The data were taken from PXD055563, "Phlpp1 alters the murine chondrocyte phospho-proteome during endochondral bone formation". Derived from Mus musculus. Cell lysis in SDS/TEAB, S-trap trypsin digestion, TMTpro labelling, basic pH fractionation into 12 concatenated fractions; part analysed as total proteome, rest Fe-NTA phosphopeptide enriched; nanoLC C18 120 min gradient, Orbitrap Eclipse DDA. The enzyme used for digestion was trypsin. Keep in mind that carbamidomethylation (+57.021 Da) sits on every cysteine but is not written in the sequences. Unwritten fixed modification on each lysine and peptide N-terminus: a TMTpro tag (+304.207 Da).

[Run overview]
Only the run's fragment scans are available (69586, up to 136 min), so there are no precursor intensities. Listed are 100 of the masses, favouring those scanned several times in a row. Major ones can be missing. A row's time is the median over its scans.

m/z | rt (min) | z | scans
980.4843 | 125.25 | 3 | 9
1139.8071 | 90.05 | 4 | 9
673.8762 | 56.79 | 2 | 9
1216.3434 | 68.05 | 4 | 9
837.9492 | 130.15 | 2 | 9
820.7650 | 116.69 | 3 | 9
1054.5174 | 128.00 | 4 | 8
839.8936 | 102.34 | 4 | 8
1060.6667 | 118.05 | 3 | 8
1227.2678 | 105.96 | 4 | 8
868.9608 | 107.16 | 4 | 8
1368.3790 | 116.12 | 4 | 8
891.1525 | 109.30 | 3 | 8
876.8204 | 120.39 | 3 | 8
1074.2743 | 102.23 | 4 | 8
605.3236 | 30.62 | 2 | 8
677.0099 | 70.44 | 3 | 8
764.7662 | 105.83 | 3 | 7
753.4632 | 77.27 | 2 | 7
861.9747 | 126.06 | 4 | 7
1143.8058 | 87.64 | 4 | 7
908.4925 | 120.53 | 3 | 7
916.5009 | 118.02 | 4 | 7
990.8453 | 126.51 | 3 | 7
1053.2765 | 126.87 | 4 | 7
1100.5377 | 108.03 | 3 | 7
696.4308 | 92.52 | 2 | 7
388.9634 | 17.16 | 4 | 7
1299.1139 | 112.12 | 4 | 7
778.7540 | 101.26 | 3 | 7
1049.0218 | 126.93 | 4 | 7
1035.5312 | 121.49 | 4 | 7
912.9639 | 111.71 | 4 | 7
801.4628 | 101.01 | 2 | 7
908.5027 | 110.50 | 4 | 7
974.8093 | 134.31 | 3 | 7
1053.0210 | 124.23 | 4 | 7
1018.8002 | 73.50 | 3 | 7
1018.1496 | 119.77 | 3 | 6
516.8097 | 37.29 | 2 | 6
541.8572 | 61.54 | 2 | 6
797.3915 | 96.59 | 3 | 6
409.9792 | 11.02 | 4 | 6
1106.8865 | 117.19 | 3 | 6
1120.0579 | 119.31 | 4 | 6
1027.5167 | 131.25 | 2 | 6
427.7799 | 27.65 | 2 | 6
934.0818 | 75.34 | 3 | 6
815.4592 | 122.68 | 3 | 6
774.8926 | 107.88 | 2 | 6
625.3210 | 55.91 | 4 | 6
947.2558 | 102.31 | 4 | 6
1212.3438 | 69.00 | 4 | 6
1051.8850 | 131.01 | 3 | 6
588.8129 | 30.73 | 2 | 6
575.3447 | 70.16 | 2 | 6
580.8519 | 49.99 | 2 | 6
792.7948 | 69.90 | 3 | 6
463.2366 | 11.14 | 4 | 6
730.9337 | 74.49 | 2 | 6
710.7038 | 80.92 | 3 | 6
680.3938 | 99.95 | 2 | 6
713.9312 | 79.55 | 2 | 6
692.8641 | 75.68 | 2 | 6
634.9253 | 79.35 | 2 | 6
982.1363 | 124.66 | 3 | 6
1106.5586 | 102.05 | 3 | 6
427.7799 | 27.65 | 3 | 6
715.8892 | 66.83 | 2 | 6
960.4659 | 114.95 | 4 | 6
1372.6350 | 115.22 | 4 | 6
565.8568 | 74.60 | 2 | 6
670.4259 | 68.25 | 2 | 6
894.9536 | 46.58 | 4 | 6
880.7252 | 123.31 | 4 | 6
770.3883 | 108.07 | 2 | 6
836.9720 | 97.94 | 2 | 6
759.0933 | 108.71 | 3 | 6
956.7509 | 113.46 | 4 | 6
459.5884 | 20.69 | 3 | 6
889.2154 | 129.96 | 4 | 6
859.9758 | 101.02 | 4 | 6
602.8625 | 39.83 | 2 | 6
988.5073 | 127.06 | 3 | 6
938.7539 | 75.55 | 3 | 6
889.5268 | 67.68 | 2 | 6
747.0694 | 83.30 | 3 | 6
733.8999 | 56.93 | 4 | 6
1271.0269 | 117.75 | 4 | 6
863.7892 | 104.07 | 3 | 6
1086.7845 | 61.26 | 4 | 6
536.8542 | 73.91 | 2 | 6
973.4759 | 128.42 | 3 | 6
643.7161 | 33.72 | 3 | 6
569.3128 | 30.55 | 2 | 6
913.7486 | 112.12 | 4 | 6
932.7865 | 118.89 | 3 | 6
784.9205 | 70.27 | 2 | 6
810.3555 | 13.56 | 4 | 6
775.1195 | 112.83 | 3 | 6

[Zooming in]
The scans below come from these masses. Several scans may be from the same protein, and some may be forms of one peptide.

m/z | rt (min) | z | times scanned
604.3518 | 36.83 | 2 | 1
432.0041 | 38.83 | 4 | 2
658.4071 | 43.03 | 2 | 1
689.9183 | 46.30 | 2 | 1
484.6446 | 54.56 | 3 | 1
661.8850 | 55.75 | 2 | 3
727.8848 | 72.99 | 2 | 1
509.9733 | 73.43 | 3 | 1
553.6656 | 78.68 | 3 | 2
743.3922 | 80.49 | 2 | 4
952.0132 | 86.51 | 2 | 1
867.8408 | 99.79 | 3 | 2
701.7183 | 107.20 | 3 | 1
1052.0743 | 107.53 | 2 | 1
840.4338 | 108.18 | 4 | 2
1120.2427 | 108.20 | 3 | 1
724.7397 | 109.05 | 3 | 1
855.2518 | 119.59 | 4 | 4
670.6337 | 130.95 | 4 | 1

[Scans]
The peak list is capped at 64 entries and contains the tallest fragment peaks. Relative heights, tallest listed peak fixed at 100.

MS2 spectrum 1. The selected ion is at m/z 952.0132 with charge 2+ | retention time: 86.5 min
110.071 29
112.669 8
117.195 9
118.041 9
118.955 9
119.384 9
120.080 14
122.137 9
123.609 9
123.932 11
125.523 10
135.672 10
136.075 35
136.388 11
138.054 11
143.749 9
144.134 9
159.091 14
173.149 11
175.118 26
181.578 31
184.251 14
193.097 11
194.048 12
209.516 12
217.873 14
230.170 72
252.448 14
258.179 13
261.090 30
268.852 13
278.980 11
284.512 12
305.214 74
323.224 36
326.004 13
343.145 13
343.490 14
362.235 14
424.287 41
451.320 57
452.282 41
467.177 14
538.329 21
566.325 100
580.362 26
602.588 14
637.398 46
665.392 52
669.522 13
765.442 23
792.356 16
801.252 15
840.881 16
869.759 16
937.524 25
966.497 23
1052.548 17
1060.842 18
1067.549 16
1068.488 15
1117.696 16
ID: FNVWDTAGQEK [99%]
Source protein: GTP-binding nuclear protein Ran (Ran, P62827) (or a close relative)
Peak identities: 451.320 [y1+]; 580.362 [y2+]; 765.442 [y4+]; 937.524 [y6+]; 1052.548 [y7+]; 452.282 [b1+]; 566.325 [b2+]; 665.392 [b3+]; 966.497 [b5+]; 1067.549 [b6+]; 424.287 [a1+]; 538.329 [a2+]; 637.398 [a3+]; 120.080 [immonium F]; 159.091 [immonium W]; 305.214 [cleaved tag]

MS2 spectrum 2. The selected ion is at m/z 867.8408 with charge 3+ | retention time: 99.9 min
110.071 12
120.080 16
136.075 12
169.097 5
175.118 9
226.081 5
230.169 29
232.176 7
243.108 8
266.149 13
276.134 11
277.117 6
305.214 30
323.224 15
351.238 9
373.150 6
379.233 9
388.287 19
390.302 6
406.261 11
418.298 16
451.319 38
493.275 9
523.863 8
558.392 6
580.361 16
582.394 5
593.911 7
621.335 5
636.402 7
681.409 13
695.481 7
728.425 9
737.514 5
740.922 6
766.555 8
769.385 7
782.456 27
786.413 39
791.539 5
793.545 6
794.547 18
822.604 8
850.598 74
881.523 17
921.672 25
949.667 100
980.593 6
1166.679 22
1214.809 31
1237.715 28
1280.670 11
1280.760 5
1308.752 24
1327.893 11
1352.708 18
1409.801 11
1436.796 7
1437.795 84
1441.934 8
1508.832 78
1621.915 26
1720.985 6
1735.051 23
ID: KGWGEAAEALVVTTEK [99%]
Source protein: Protein sidekick-2 (Sdk2, Q6V4S5)
Peak identities: 451.319 [y1+]; 580.361 [y2+]; 681.409 [y3+]; 782.456 [y4+]; 881.523 [y5+]; 980.593 [y6+]; 737.514 [b1+]; 1166.679 [b5+]; 1237.715 [b6+]; 1308.752 [b7+]; 1437.795 [b8+]; 1508.832 [b9+]; 1621.915 [b10+]; 1720.985 [b11+]; 1280.760 [a7+]; 1409.801 [a8+]; 373.150 [int WGE]; 305.214 [cleaved tag]

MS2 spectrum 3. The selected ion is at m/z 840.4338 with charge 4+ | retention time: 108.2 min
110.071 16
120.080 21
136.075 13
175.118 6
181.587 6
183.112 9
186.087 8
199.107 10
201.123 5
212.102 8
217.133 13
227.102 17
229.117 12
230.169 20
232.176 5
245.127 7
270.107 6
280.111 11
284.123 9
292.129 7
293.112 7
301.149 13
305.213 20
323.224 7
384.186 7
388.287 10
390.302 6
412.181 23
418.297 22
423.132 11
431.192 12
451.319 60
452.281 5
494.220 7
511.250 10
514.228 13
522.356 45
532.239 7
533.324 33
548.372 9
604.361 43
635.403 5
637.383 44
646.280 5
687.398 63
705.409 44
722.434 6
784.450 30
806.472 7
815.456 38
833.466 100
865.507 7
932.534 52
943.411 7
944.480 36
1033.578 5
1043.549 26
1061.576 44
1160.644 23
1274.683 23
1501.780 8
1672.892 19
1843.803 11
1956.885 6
ID: IDATQVEVNPFGETPEGQVVCFDAK [99%]
Source protein: Succinate--CoA ligase [GDP-forming] subunit beta, mitochondrial (Suclg2, Q9Z2I8)
Peak identities: 451.319 [y1+]; 522.356 [y2+]; 637.383 [y3+]; 784.450 [y4+]; 944.480 [y5+]; 1043.549 [y6+]; 418.297 [b1+]; 533.324 [b2+]; 604.361 [b3+]; 705.409 [b4+]; 833.466 [b5+]; 932.534 [b6+]; 1061.576 [b7+]; 1160.644 [b8+]; 1274.683 [b9+]; 687.398 [b4-H2O+]; 815.456 [b5-H2O+]; 1501.780 [b11-NH3+]; 390.302 [a1+]; 1033.578 [a7+]; 186.087 [int GQ]; 199.107 [int TP]; 201.123 [int VE-CO]; 212.102 [int NP]; 217.133 [int PF-CO]; 227.102 [int PE]; 229.117 [int VE]; 245.127 [int PF]; 284.123 [int PEG]; 301.149 [int ATQ]; 412.181 [int PEGQ]; 423.132 [int CFD]; 431.192 [int PFGE]; 511.250 [int PEGQV]; 532.239 [int PFGET]; 120.080 [immonium F]; 305.213 [cleaved tag]

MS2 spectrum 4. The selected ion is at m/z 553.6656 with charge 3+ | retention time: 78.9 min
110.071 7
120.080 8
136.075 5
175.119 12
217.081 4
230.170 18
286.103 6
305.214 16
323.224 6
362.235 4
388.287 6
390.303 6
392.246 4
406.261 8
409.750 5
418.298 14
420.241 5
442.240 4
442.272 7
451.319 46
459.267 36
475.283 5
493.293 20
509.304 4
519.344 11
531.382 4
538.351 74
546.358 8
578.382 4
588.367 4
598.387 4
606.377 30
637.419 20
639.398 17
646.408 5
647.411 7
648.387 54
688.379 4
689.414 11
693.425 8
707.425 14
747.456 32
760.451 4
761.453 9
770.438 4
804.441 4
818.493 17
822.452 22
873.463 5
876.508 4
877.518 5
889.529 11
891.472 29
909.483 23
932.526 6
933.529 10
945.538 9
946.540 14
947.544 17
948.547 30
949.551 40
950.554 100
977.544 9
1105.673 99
ID: TIEVAAMTSK [90%]
Source protein: Protein sidekick-2 (Sdk2, Q6V4S5)
Peak identities: 451.319 [y1+]; 538.351 [y2+]; 639.398 [y3+]; 770.438 [y4+]; 406.261 [b1+]; 519.344 [b2+]; 648.387 [b3+]; 747.456 [b4+]; 818.493 [b5+]; 889.529 [b6+]; 305.214 [cleaved tag]

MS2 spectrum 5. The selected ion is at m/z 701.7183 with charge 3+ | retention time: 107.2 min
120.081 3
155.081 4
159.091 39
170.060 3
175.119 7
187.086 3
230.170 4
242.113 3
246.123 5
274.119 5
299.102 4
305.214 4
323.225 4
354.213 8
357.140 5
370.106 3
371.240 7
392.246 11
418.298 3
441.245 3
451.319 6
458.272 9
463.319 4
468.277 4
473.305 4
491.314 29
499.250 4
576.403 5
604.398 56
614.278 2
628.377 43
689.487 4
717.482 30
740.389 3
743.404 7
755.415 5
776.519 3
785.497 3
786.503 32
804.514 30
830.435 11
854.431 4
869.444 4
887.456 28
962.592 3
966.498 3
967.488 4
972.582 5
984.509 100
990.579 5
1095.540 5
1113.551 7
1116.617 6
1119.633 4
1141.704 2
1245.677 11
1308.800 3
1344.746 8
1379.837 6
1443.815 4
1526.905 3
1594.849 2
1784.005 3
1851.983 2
ID: SVLLSWEPGSDGLSPVR [99%]
Source protein: Protein sidekick-2 (Sdk2, Q6V4S5)
Peak identities: 175.119 [y1+]; 371.240 [y3+]; 458.272 [y4+]; 628.377 [y6+]; 743.404 [y7+]; 830.435 [y8+]; 887.456 [y9+]; 984.509 [y10+]; 1113.551 [y11+]; 392.246 [b1+]; 491.314 [b2+]; 604.398 [b3+]; 717.482 [b4+]; 804.514 [b5+]; 1119.633 [b7+]; 354.213 [y3-NH3+]; 441.245 [y4-NH3+]; 869.444 [y9-H2O+]; 966.498 [y10-H2O+]; 967.488 [y10-NH3+]; 1095.540 [y11-H2O+]; 473.305 [b2-H2O+]; 786.503 [b5-H2O+]; 972.582 [b6-H2O+]; 463.319 [a2+]; 576.403 [a3+]; 689.487 [a4+]; 776.519 [a5+]; 155.081 [int PG]; 242.113 [int PGS]; 246.123 [int SW-CO]; 274.119 [int SW]; 357.140 [int PGSD]; 159.091 [immonium W]; 305.214 [cleaved tag]

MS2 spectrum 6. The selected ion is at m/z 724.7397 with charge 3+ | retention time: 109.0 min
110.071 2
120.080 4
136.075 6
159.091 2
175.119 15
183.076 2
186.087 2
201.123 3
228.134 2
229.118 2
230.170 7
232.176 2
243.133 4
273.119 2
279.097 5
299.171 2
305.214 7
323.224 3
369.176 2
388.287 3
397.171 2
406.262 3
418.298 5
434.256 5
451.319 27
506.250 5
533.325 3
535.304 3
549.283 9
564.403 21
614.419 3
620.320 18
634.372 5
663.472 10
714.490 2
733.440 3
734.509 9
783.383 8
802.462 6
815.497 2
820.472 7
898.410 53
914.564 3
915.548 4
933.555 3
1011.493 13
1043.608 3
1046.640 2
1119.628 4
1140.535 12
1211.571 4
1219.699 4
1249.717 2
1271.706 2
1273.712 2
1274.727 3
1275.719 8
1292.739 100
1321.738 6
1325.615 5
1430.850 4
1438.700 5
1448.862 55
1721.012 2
ID: EN(+0.98)AYDLEANLAVLK [99%]
Source protein: Eukaryotic translation initiation factor 3 subunit K (Eif3k, Q9DBZ5)
Peak identities: 451.319 [y1+]; 564.403 [y2+]; 663.472 [y3+]; 734.509 [y4+]; 434.256 [b1+]; 549.283 [b2+]; 620.320 [b3+]; 783.383 [b4+]; 898.410 [b5+]; 1011.493 [b6+]; 1140.535 [b7+]; 1211.571 [b8+]; 1325.615 [b9+]; 1438.700 [b10+]; 406.262 [a1+]; 299.171 [int ANL]; 136.075 [immonium Y]; 305.214 [cleaved tag]

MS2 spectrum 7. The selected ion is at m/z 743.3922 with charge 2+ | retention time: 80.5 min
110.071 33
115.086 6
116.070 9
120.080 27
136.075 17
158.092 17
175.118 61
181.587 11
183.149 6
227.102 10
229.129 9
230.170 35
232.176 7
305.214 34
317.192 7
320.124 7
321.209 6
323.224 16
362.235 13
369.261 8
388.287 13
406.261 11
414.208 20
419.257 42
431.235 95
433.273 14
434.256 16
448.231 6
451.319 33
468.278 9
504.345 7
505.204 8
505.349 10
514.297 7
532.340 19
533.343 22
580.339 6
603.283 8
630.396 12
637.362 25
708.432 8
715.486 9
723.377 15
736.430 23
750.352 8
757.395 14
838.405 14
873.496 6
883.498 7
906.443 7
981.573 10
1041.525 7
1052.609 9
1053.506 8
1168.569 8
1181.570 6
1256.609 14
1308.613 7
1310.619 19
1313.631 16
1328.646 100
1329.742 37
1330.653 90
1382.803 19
ID: GAFGVFGDNAAR [99%]
Source protein: Nik-related protein kinase (Nrk, Q9R0G8)
Peak identities: 175.118 [y1+]; 317.192 [y3+]; 431.235 [y4+]; 603.283 [y6+]; 750.352 [y7+]; 906.443 [y9+]; 1053.506 [y10+]; 362.235 [b1+]; 433.273 [b2+]; 580.339 [b3+]; 637.362 [b4+]; 736.430 [b5+]; 883.498 [b6+]; 158.092 [y1-NH3+]; 229.129 [y2-NH3+]; 414.208 [y4-NH3+]; 708.432 [a5+]; 320.124 [int FGD]; 120.080 [immonium F]; 305.214 [cleaved tag]

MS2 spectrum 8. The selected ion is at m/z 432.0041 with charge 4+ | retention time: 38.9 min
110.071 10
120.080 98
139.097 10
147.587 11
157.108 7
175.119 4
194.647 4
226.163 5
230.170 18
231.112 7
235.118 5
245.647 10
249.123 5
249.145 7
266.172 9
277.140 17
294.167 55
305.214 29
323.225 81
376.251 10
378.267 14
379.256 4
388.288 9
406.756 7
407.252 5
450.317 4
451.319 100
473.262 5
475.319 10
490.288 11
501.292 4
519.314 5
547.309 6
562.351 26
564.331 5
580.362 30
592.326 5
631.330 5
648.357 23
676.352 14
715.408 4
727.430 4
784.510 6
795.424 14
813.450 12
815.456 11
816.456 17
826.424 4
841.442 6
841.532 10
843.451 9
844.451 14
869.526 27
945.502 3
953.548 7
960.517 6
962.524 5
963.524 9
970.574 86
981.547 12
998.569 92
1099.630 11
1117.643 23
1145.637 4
ID: RHLTGEFEK [95%]
Source protein: GTP-binding nuclear protein Ran (Ran, P62827) (or a close relative)
Peak identities: 451.319 [y1+]; 226.163 [y1++]; 580.362 [y2+]; 727.430 [y3+]; 406.756 [b4++]; 869.526 [b5+]; 998.569 [b6+]; 1145.637 [b7+]; 562.351 [y2-H2O+]; 981.547 [b6-NH3+]; 841.532 [a5+]; 970.574 [a6+]; 1117.643 [a7+]; 110.071 [immonium H]; 120.080 [immonium F]; 305.214 [cleaved tag]

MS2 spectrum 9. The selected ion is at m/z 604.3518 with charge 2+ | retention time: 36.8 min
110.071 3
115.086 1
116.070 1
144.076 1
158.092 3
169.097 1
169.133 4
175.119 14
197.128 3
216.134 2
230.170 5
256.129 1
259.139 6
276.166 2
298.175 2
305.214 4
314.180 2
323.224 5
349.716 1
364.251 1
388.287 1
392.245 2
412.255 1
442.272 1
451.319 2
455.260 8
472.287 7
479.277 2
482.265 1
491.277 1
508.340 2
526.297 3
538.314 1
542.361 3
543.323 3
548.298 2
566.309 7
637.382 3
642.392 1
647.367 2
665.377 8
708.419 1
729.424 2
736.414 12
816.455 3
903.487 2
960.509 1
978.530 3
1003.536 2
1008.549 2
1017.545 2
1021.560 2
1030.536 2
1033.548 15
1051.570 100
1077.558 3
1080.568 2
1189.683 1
ID: SSSVAPVTR [99%]
Source protein: Protein sidekick-2 (Sdk2, Q6V4S5)
Peak identities: 175.119 [y1+]; 276.166 [y2+]; 472.287 [y4+]; 543.323 [y5+]; 642.392 [y6+]; 729.424 [y7+]; 816.455 [y8+]; 392.245 [b1+]; 479.277 [b2+]; 566.309 [b3+]; 665.377 [b4+]; 736.414 [b5+]; 158.092 [y1-NH3+]; 259.139 [y2-NH3+]; 455.260 [y4-NH3+]; 526.297 [y5-NH3+]; 548.298 [b3-H2O+]; 647.367 [b4-H2O+]; 364.251 [a1+]; 538.314 [a3+]; 637.382 [a4+]; 708.419 [a5+]; 298.175 [int PVT]; 305.214 [cleaved tag]

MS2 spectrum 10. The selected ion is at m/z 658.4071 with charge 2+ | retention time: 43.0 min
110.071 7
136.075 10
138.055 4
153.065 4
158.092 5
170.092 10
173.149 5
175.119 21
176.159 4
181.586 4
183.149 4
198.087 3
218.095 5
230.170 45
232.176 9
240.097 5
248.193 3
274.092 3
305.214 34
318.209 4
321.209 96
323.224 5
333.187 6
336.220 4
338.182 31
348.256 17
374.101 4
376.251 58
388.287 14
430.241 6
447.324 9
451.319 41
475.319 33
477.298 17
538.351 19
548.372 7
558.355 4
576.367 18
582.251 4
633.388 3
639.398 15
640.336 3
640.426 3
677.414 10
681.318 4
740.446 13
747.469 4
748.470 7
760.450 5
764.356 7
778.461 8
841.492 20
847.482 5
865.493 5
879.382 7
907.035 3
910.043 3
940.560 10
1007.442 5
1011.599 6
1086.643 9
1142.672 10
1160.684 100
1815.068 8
ID: AVTTTSK [99%]
Source protein: Ankyrin repeat and KH domain containing 1 (Ankhd1, E9PUR0)
Peak identities: 451.319 [y1+]; 538.351 [y2+]; 639.398 [y3+]; 740.446 [y4+]; 841.492 [y5+]; 940.560 [y6+]; 376.251 [b1+]; 475.319 [b2+]; 576.367 [b3+]; 677.414 [b4+]; 778.461 [b5+]; 865.493 [b6+]; 558.355 [b3-H2O+]; 760.450 [b5-H2O+]; 847.482 [b6-H2O+]; 348.256 [a1+]; 447.324 [a2+]; 548.372 [a3+]; 305.214 [cleaved tag]

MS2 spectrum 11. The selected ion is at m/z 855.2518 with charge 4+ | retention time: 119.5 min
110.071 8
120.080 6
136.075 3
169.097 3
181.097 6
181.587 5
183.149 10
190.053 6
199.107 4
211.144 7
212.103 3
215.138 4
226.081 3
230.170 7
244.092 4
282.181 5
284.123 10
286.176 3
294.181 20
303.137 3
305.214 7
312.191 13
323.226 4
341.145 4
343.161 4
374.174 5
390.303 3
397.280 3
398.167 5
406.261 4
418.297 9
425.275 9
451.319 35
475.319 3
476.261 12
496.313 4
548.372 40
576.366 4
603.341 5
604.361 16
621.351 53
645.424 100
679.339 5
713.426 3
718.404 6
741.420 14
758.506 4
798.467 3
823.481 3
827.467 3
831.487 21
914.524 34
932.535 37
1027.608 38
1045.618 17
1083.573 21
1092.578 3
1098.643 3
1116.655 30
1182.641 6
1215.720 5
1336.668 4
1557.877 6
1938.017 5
ID: TSQPITLAVENVGGPADPIAPTIIIPPK [90%]
Source protein: Protein sidekick-2 (Sdk2, Q6V4S5)
Peak identities: 451.319 [y1+]; 548.372 [y2+]; 645.424 [y3+]; 758.506 [y4+]; 406.261 [b1+]; 621.351 [b3+]; 718.404 [b4+]; 831.487 [b5+]; 932.535 [b6+]; 1045.618 [b7+]; 1116.655 [b8+]; 1215.720 [b9+]; 1557.877 [b12+]; 603.341 [b3-H2O+]; 914.524 [b6-H2O+]; 1027.608 [b7-H2O+]; 1098.643 [b8-H2O+]; 1938.017 [b17-NH3+]; 169.097 [int PA]; 181.097 [int PT-H2O]; 183.149 [int PI-CO]; 199.107 [int PT]; 211.144 [int PI]; 212.103 [int GGP]; 215.138 [int IT]; 226.081 [int EN-H2O]; 244.092 [int EN]; 282.181 [int PIA]; 284.123 [int PAD]; 286.176 [int TLA]; 294.181 [int PIT-H2O]; 312.191 [int PIT]; 341.145 [int GPAD]; 343.161 [int VEN]; 425.275 [int PITL]; 496.313 [int PITLA]; 305.214 [cleaved tag]

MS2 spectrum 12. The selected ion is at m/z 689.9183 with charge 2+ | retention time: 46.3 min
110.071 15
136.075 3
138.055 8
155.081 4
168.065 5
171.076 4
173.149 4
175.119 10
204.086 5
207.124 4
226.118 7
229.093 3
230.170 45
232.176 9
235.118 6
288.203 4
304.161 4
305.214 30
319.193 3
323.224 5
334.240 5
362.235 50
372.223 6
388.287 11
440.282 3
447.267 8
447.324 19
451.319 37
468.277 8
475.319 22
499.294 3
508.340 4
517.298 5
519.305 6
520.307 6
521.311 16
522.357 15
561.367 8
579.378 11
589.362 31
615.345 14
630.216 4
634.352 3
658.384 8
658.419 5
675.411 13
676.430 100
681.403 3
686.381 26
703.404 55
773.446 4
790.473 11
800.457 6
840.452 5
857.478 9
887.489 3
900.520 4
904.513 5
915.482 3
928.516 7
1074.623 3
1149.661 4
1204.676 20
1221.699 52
ID: GINNPGAK [99%]
Source protein: Protein sidekick-2 (Sdk2, Q6V4S5)
Peak identities: 451.319 [y1+]; 522.357 [y2+]; 579.378 [y3+]; 676.430 [y4+]; 790.473 [y5+]; 904.513 [y6+]; 362.235 [b1+]; 475.319 [b2+]; 589.362 [b3+]; 703.404 [b4+]; 800.457 [b5+]; 857.478 [b6+]; 928.516 [b7+]; 658.419 [y4-H2O+]; 773.446 [y5-NH3+]; 887.489 [y6-NH3+]; 686.381 [b4-NH3+]; 840.452 [b6-NH3+]; 334.240 [a1+]; 447.324 [a2+]; 561.367 [a3+]; 675.411 [a4+]; 900.520 [a7+]; 681.403 [precursor-NH3++]; 155.081 [int PG]; 226.118 [int PGA]; 229.093 [int NN]; 305.214 [cleaved tag]

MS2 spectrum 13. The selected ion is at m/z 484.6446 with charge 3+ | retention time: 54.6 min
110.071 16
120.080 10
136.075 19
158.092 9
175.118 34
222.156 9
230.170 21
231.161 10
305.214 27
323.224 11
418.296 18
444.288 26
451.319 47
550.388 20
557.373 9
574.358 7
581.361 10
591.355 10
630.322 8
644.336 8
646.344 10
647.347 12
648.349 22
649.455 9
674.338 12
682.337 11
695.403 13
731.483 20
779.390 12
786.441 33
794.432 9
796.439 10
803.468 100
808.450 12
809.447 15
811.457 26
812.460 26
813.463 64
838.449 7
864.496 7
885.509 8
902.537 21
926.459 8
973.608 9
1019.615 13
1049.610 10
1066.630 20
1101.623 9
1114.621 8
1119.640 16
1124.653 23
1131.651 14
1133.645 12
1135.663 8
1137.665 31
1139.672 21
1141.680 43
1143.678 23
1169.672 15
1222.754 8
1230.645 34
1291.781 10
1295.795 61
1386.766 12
ID: RLNDVVK [70%]; or none of these [30%]
Source protein: Vacuolar protein sorting-associated protein 26B (Vps26b, Q8C0E2), if the peptide is right
Peak identities: 451.319 [y1+]; 550.388 [y2+]; 649.455 [y3+]; 231.161 [b1++]; 803.468 [b4+]; 902.537 [b5+]; 557.373 [b2-NH3+]; 786.441 [b4-NH3+]; 885.509 [b5-NH3+]; 305.214 [cleaved tag]

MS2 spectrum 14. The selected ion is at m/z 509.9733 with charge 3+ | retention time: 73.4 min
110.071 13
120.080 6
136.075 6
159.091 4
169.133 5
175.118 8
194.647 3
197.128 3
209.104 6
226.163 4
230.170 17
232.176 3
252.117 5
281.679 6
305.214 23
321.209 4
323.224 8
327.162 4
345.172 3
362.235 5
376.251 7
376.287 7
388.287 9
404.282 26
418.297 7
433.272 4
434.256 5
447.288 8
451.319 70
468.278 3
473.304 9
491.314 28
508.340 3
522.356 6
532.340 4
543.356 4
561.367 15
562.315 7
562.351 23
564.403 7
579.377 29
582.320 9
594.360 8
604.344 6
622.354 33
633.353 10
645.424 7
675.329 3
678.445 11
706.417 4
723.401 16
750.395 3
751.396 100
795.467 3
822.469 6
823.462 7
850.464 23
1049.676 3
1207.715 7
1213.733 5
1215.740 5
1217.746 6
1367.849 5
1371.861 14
ID: VSMEVVQK [99%]
Source protein: Quinone oxidoreductase-like protein 1 (Cryzl1, Q921W4)
Peak identities: 451.319 [y1+]; 226.163 [y1++]; 579.377 [y2+]; 678.445 [y3+]; 404.282 [b1+]; 491.314 [b2+]; 622.354 [b3+]; 751.396 [b4+]; 850.464 [b5+]; 561.367 [y2-H2O+]; 562.351 [y2-NH3+]; 281.679 [y2-NH3++]; 473.304 [b2-H2O+]; 604.344 [b3-H2O+]; 376.287 [a1+]; 594.360 [a3+]; 723.401 [a4+]; 822.469 [a5+]; 305.214 [cleaved tag]

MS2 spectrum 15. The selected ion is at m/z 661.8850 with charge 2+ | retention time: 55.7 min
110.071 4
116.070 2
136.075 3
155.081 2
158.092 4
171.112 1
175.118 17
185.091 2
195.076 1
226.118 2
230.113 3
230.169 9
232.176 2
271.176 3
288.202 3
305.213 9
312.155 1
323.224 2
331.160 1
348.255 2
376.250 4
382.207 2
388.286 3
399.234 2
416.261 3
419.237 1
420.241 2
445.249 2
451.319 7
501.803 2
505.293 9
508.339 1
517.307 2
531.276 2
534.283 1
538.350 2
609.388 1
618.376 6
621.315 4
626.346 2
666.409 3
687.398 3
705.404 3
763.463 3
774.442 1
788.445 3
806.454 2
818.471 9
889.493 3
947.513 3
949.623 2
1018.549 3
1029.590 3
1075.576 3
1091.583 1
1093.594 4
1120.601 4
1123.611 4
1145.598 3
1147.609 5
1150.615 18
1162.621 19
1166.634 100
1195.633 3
ID: AEISTTQLR [99%]
Source protein: Protein WWC2 (Wwc2, Q6NXJ0)
Peak identities: 175.118 [y1+]; 288.202 [y2+]; 416.261 [y3+]; 517.307 [y4+]; 818.471 [y7+]; 947.513 [y8+]; 376.250 [b1+]; 505.293 [b2+]; 618.376 [b3+]; 705.404 [b4+]; 806.454 [b5+]; 158.092 [y1-NH3+]; 271.176 [y2-NH3+]; 399.234 [y3-NH3+]; 687.398 [b4-H2O+]; 788.445 [b5-H2O+]; 889.493 [b6-H2O+]; 348.255 [a1+]; 331.160 [int TTQ]; 305.213 [cleaved tag]

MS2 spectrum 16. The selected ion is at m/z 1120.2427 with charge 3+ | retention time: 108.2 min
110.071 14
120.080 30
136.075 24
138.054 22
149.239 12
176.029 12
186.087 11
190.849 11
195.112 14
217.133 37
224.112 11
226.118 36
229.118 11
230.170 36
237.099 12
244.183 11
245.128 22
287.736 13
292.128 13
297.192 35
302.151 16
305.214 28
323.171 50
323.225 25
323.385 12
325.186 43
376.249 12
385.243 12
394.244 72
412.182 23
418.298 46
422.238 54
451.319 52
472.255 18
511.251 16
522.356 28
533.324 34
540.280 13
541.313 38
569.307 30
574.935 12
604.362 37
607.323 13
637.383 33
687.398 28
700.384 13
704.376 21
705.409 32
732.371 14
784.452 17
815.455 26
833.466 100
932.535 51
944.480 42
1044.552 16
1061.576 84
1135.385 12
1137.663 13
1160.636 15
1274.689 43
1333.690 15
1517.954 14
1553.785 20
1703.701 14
Same neutral mass as scan 3, in a different charge state and at about the same time. The peaks in common include that scan's b7+, b8+, b9+, y1+, y2+, y3+, y4+ and y5+.
ID: IDATQVEVNPFGETPEGQVVCFDAK [99%]
Source protein: Succinate--CoA ligase [GDP-forming] subunit beta, mitochondrial (Suclg2, Q9Z2I8)
Peak identities: 451.319 [y1+]; 522.356 [y2+]; 637.383 [y3+]; 784.452 [y4+]; 944.480 [y5+]; 1553.785 [y11+]; 418.298 [b1+]; 533.324 [b2+]; 604.362 [b3+]; 705.409 [b4+]; 833.466 [b5+]; 932.535 [b6+]; 1061.576 [b7+]; 1160.636 [b8+]; 1274.689 [b9+]; 687.398 [b4-H2O+]; 815.455 [b5-H2O+]; 1044.552 [b7-NH3+]; 186.087 [int GQ]; 217.133 [int PF-CO]; 229.118 [int VE]; 245.128 [int PF]; 302.151 [int PFG]; 412.182 [int PEGQ]; 511.251 [int PEGQV]; 120.080 [immonium F]; 305.214 [cleaved tag]

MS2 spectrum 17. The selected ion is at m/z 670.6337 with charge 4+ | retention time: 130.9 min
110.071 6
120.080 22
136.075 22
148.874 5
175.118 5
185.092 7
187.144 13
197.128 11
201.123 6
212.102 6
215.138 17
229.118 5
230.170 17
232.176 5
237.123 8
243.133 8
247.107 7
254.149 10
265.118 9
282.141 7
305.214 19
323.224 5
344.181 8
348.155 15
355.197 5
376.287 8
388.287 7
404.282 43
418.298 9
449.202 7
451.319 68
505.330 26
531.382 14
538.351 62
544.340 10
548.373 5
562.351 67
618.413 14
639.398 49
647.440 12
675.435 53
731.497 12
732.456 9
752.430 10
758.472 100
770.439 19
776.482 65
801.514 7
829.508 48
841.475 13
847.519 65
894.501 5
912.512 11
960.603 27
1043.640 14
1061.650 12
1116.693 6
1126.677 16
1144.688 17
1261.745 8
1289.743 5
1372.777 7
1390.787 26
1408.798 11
Against scan 4, this peptide measures about 1020.53 Da heavier. Recurring here: that scan's y1+, y2+, y3+ and y4+.
ID: VTGLTALTTYTIEVAAMTSK [99%]
Source protein: Protein sidekick-2 (Sdk2, Q6V4S5)
Peak identities: 451.319 [y1+]; 538.351 [y2+]; 639.398 [y3+]; 770.439 [y4+]; 841.475 [y5+]; 912.512 [y6+]; 404.282 [b1+]; 505.330 [b2+]; 562.351 [b3+]; 675.435 [b4+]; 776.482 [b5+]; 847.519 [b6+]; 960.603 [b7+]; 1061.650 [b8+]; 752.430 [y4-H2O+]; 894.501 [y6-H2O+]; 544.340 [b3-H2O+]; 758.472 [b5-H2O+]; 829.508 [b6-H2O+]; 1043.640 [b8-H2O+]; 1144.688 [b9-H2O+]; 1408.798 [b11-H2O+]; 376.287 [a1+]; 647.440 [a4+]; 187.144 [int LT-CO]; 197.128 [int LT-H2O]; 201.123 [int EV-CO]; 215.138 [int LT]; 229.118 [int EV]; 237.123 [int TY-CO]; 243.133 [int IE]; 247.107 [int TY-H2O]; 265.118 [int TY]; 344.181 [int TIE]; 136.075 [immonium Y]; 305.214 [cleaved tag]

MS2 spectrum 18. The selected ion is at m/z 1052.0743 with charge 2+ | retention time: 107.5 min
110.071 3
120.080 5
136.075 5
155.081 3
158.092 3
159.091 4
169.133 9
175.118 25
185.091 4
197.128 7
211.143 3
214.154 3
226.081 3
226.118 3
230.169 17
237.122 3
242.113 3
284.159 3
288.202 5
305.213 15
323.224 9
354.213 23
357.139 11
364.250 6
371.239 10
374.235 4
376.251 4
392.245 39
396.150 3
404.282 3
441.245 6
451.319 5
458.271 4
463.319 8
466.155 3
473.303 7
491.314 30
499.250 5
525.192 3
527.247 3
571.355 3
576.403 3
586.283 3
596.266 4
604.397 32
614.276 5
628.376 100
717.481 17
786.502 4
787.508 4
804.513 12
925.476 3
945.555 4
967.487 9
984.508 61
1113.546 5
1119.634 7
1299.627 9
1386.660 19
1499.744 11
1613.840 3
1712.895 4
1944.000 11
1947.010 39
Same neutral mass as scan 5, in a different charge state and at about the same time. Recurring here: scan 5's b5+, b7+, y1+, y3+, y4+, y6+, y10+ and y11+.
ID: SVLLSWEPGSDGLSPVR [99%]
Source protein: Protein sidekick-2 (Sdk2, Q6V4S5)
Peak identities: 175.118 [y1+]; 371.239 [y3+]; 458.271 [y4+]; 571.355 [y5+]; 628.376 [y6+]; 984.508 [y10+]; 1113.546 [y11+]; 1299.627 [y12+]; 1386.660 [y13+]; 1499.744 [y14+]; 392.245 [b1+]; 491.314 [b2+]; 604.397 [b3+]; 717.481 [b4+]; 804.513 [b5+]; 1119.634 [b7+]; 158.092 [y1-NH3+]; 354.213 [y3-NH3+]; 441.245 [y4-NH3+]; 967.487 [y10-NH3+]; 473.303 [b2-H2O+]; 786.502 [b5-H2O+]; 364.250 [a1+]; 463.319 [a2+]; 576.403 [a3+]; 155.081 [int PG]; 169.133 [int PV-CO]; 185.091 [int SP]; 197.128 [int PV]; 242.113 [int PGS]; 284.159 [int SPV]; 357.139 [int PGSD]; 527.247 [int PGSDGL]; 159.091 [immonium W]; 305.213 [cleaved tag]

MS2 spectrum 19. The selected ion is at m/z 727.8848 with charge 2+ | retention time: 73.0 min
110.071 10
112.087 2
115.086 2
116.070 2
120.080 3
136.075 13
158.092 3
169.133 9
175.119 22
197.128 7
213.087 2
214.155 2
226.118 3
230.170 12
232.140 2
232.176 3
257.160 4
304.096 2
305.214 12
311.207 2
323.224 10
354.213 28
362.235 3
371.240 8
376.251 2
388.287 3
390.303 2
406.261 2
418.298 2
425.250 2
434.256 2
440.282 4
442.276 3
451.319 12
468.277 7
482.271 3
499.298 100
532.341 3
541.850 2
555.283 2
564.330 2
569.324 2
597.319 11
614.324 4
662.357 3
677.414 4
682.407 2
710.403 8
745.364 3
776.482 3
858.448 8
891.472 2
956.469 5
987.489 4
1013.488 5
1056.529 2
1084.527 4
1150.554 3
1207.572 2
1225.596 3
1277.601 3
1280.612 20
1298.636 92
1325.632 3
ID: YEIMDGAPVR [99%]
Source protein: Vacuolar protein sorting-associated protein 26B (Vps26b, Q8C0E2)
Peak identities: 175.119 [y1+]; 371.240 [y3+]; 442.276 [y4+]; 499.298 [y5+]; 614.324 [y6+]; 745.364 [y7+]; 858.448 [y8+]; 987.489 [y9+]; 468.277 [b1+]; 597.319 [b2+]; 710.403 [b3+]; 956.469 [b5+]; 1013.488 [b6+]; 1084.527 [b7+]; 158.092 [y1-NH3+]; 257.160 [y2-NH3+]; 354.213 [y3-NH3+]; 425.250 [y4-NH3+]; 482.271 [y5-NH3+]; 440.282 [a1+]; 569.324 [a2+]; 682.407 [a3+]; 1056.529 [a7+]; 169.133 [int PV-CO]; 197.128 [int PV]; 226.118 [int GAP]; 304.096 [int MDG]; 112.087 [immonium R-NH3]; 136.075 [immonium Y]; 305.214 [cleaved tag]

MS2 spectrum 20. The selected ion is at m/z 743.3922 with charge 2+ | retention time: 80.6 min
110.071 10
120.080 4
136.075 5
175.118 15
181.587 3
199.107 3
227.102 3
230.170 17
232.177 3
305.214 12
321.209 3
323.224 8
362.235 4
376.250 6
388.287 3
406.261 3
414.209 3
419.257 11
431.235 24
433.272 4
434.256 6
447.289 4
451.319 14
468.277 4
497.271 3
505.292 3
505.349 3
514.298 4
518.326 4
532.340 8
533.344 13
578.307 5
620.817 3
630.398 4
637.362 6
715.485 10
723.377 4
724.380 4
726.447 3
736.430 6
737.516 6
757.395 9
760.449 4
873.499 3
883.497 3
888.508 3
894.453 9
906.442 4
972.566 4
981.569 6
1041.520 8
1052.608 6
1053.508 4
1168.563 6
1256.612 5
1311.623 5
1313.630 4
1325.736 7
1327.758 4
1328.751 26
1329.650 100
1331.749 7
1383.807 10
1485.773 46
Same precursor as scan 7 and at about the same time. Recurring here: scan 7's b2+, b4+, b5+, b6+, y1+, y4+, y9+ and y10+.
ID: GAFGVFGDNAAR [90%]
Source protein: Nik-related protein kinase (Nrk, Q9R0G8)
Peak identities: 175.118 [y1+]; 431.235 [y4+]; 906.442 [y9+]; 1053.508 [y10+]; 362.235 [b1+]; 433.272 [b2+]; 637.362 [b4+]; 736.430 [b5+]; 883.497 [b6+]; 414.209 [y4-NH3+]; 1485.773 [precursor+]; 120.080 [immonium F]; 305.214 [cleaved tag]

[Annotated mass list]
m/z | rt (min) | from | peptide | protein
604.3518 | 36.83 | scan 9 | SSSVAPVTR | Sdk2
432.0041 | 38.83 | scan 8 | RHLTGEFEK | Ran (or a close relative)
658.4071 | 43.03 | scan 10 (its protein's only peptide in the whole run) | AVTTTSK | Ankhd1 (rests on one peptide)
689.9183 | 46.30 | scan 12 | GINNPGAK | Sdk2
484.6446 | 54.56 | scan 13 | RLNDVVK (uncertain) | Vps26b, if the peptide is right
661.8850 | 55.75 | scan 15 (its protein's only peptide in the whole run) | AEISTTQLR | Wwc2 (rests on one peptide)
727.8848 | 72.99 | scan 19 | YEIMDGAPVR | Vps26b
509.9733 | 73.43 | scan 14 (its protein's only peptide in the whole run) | VSMEVVQK | Cryzl1 (rests on one peptide)
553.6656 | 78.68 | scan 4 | TIEVAAMTSK | Sdk2
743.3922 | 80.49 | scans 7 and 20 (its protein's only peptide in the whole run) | GAFGVFGDNAAR | Nrk (rests on one peptide)
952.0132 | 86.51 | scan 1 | FNVWDTAGQEK | Ran (or a close relative)
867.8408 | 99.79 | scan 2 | KGWGEAAEALVVTTEK | Sdk2
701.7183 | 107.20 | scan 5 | SVLLSWEPGSDGLSPVR | Sdk2
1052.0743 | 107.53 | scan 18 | SVLLSWEPGSDGLSPVR | Sdk2
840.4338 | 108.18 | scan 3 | IDATQVEVNPFGETPEGQVVCFDAK | Suclg2
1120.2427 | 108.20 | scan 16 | IDATQVEVNPFGETPEGQVVCFDAK | Suclg2
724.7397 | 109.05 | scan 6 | EN(+0.98)AYDLEANLAVLK | Eif3k
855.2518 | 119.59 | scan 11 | TSQPITLAVENVGGPADPIAPTIIIPPK | Sdk2
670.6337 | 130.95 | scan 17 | VTGLTALTTYTIEVAAMTSK | Sdk2

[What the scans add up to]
- Scans 1 and 8: 2 peptides of GTP-binding nuclear protein Ran (Ran, P62827). These scans cover residues 29-37 and 61-71 of its 216 residues. Each could also come from a close relative.
- Scans 2, 4, 5, 9, 11, 12, 17 and 18: 7 peptides of Protein sidekick-2 (Sdk2, Q6V4S5). These scans cover residues 199-226, 294-302, 959-978, 1385-1400, 1421-1437 and 1560-1567 of its 2176 residues.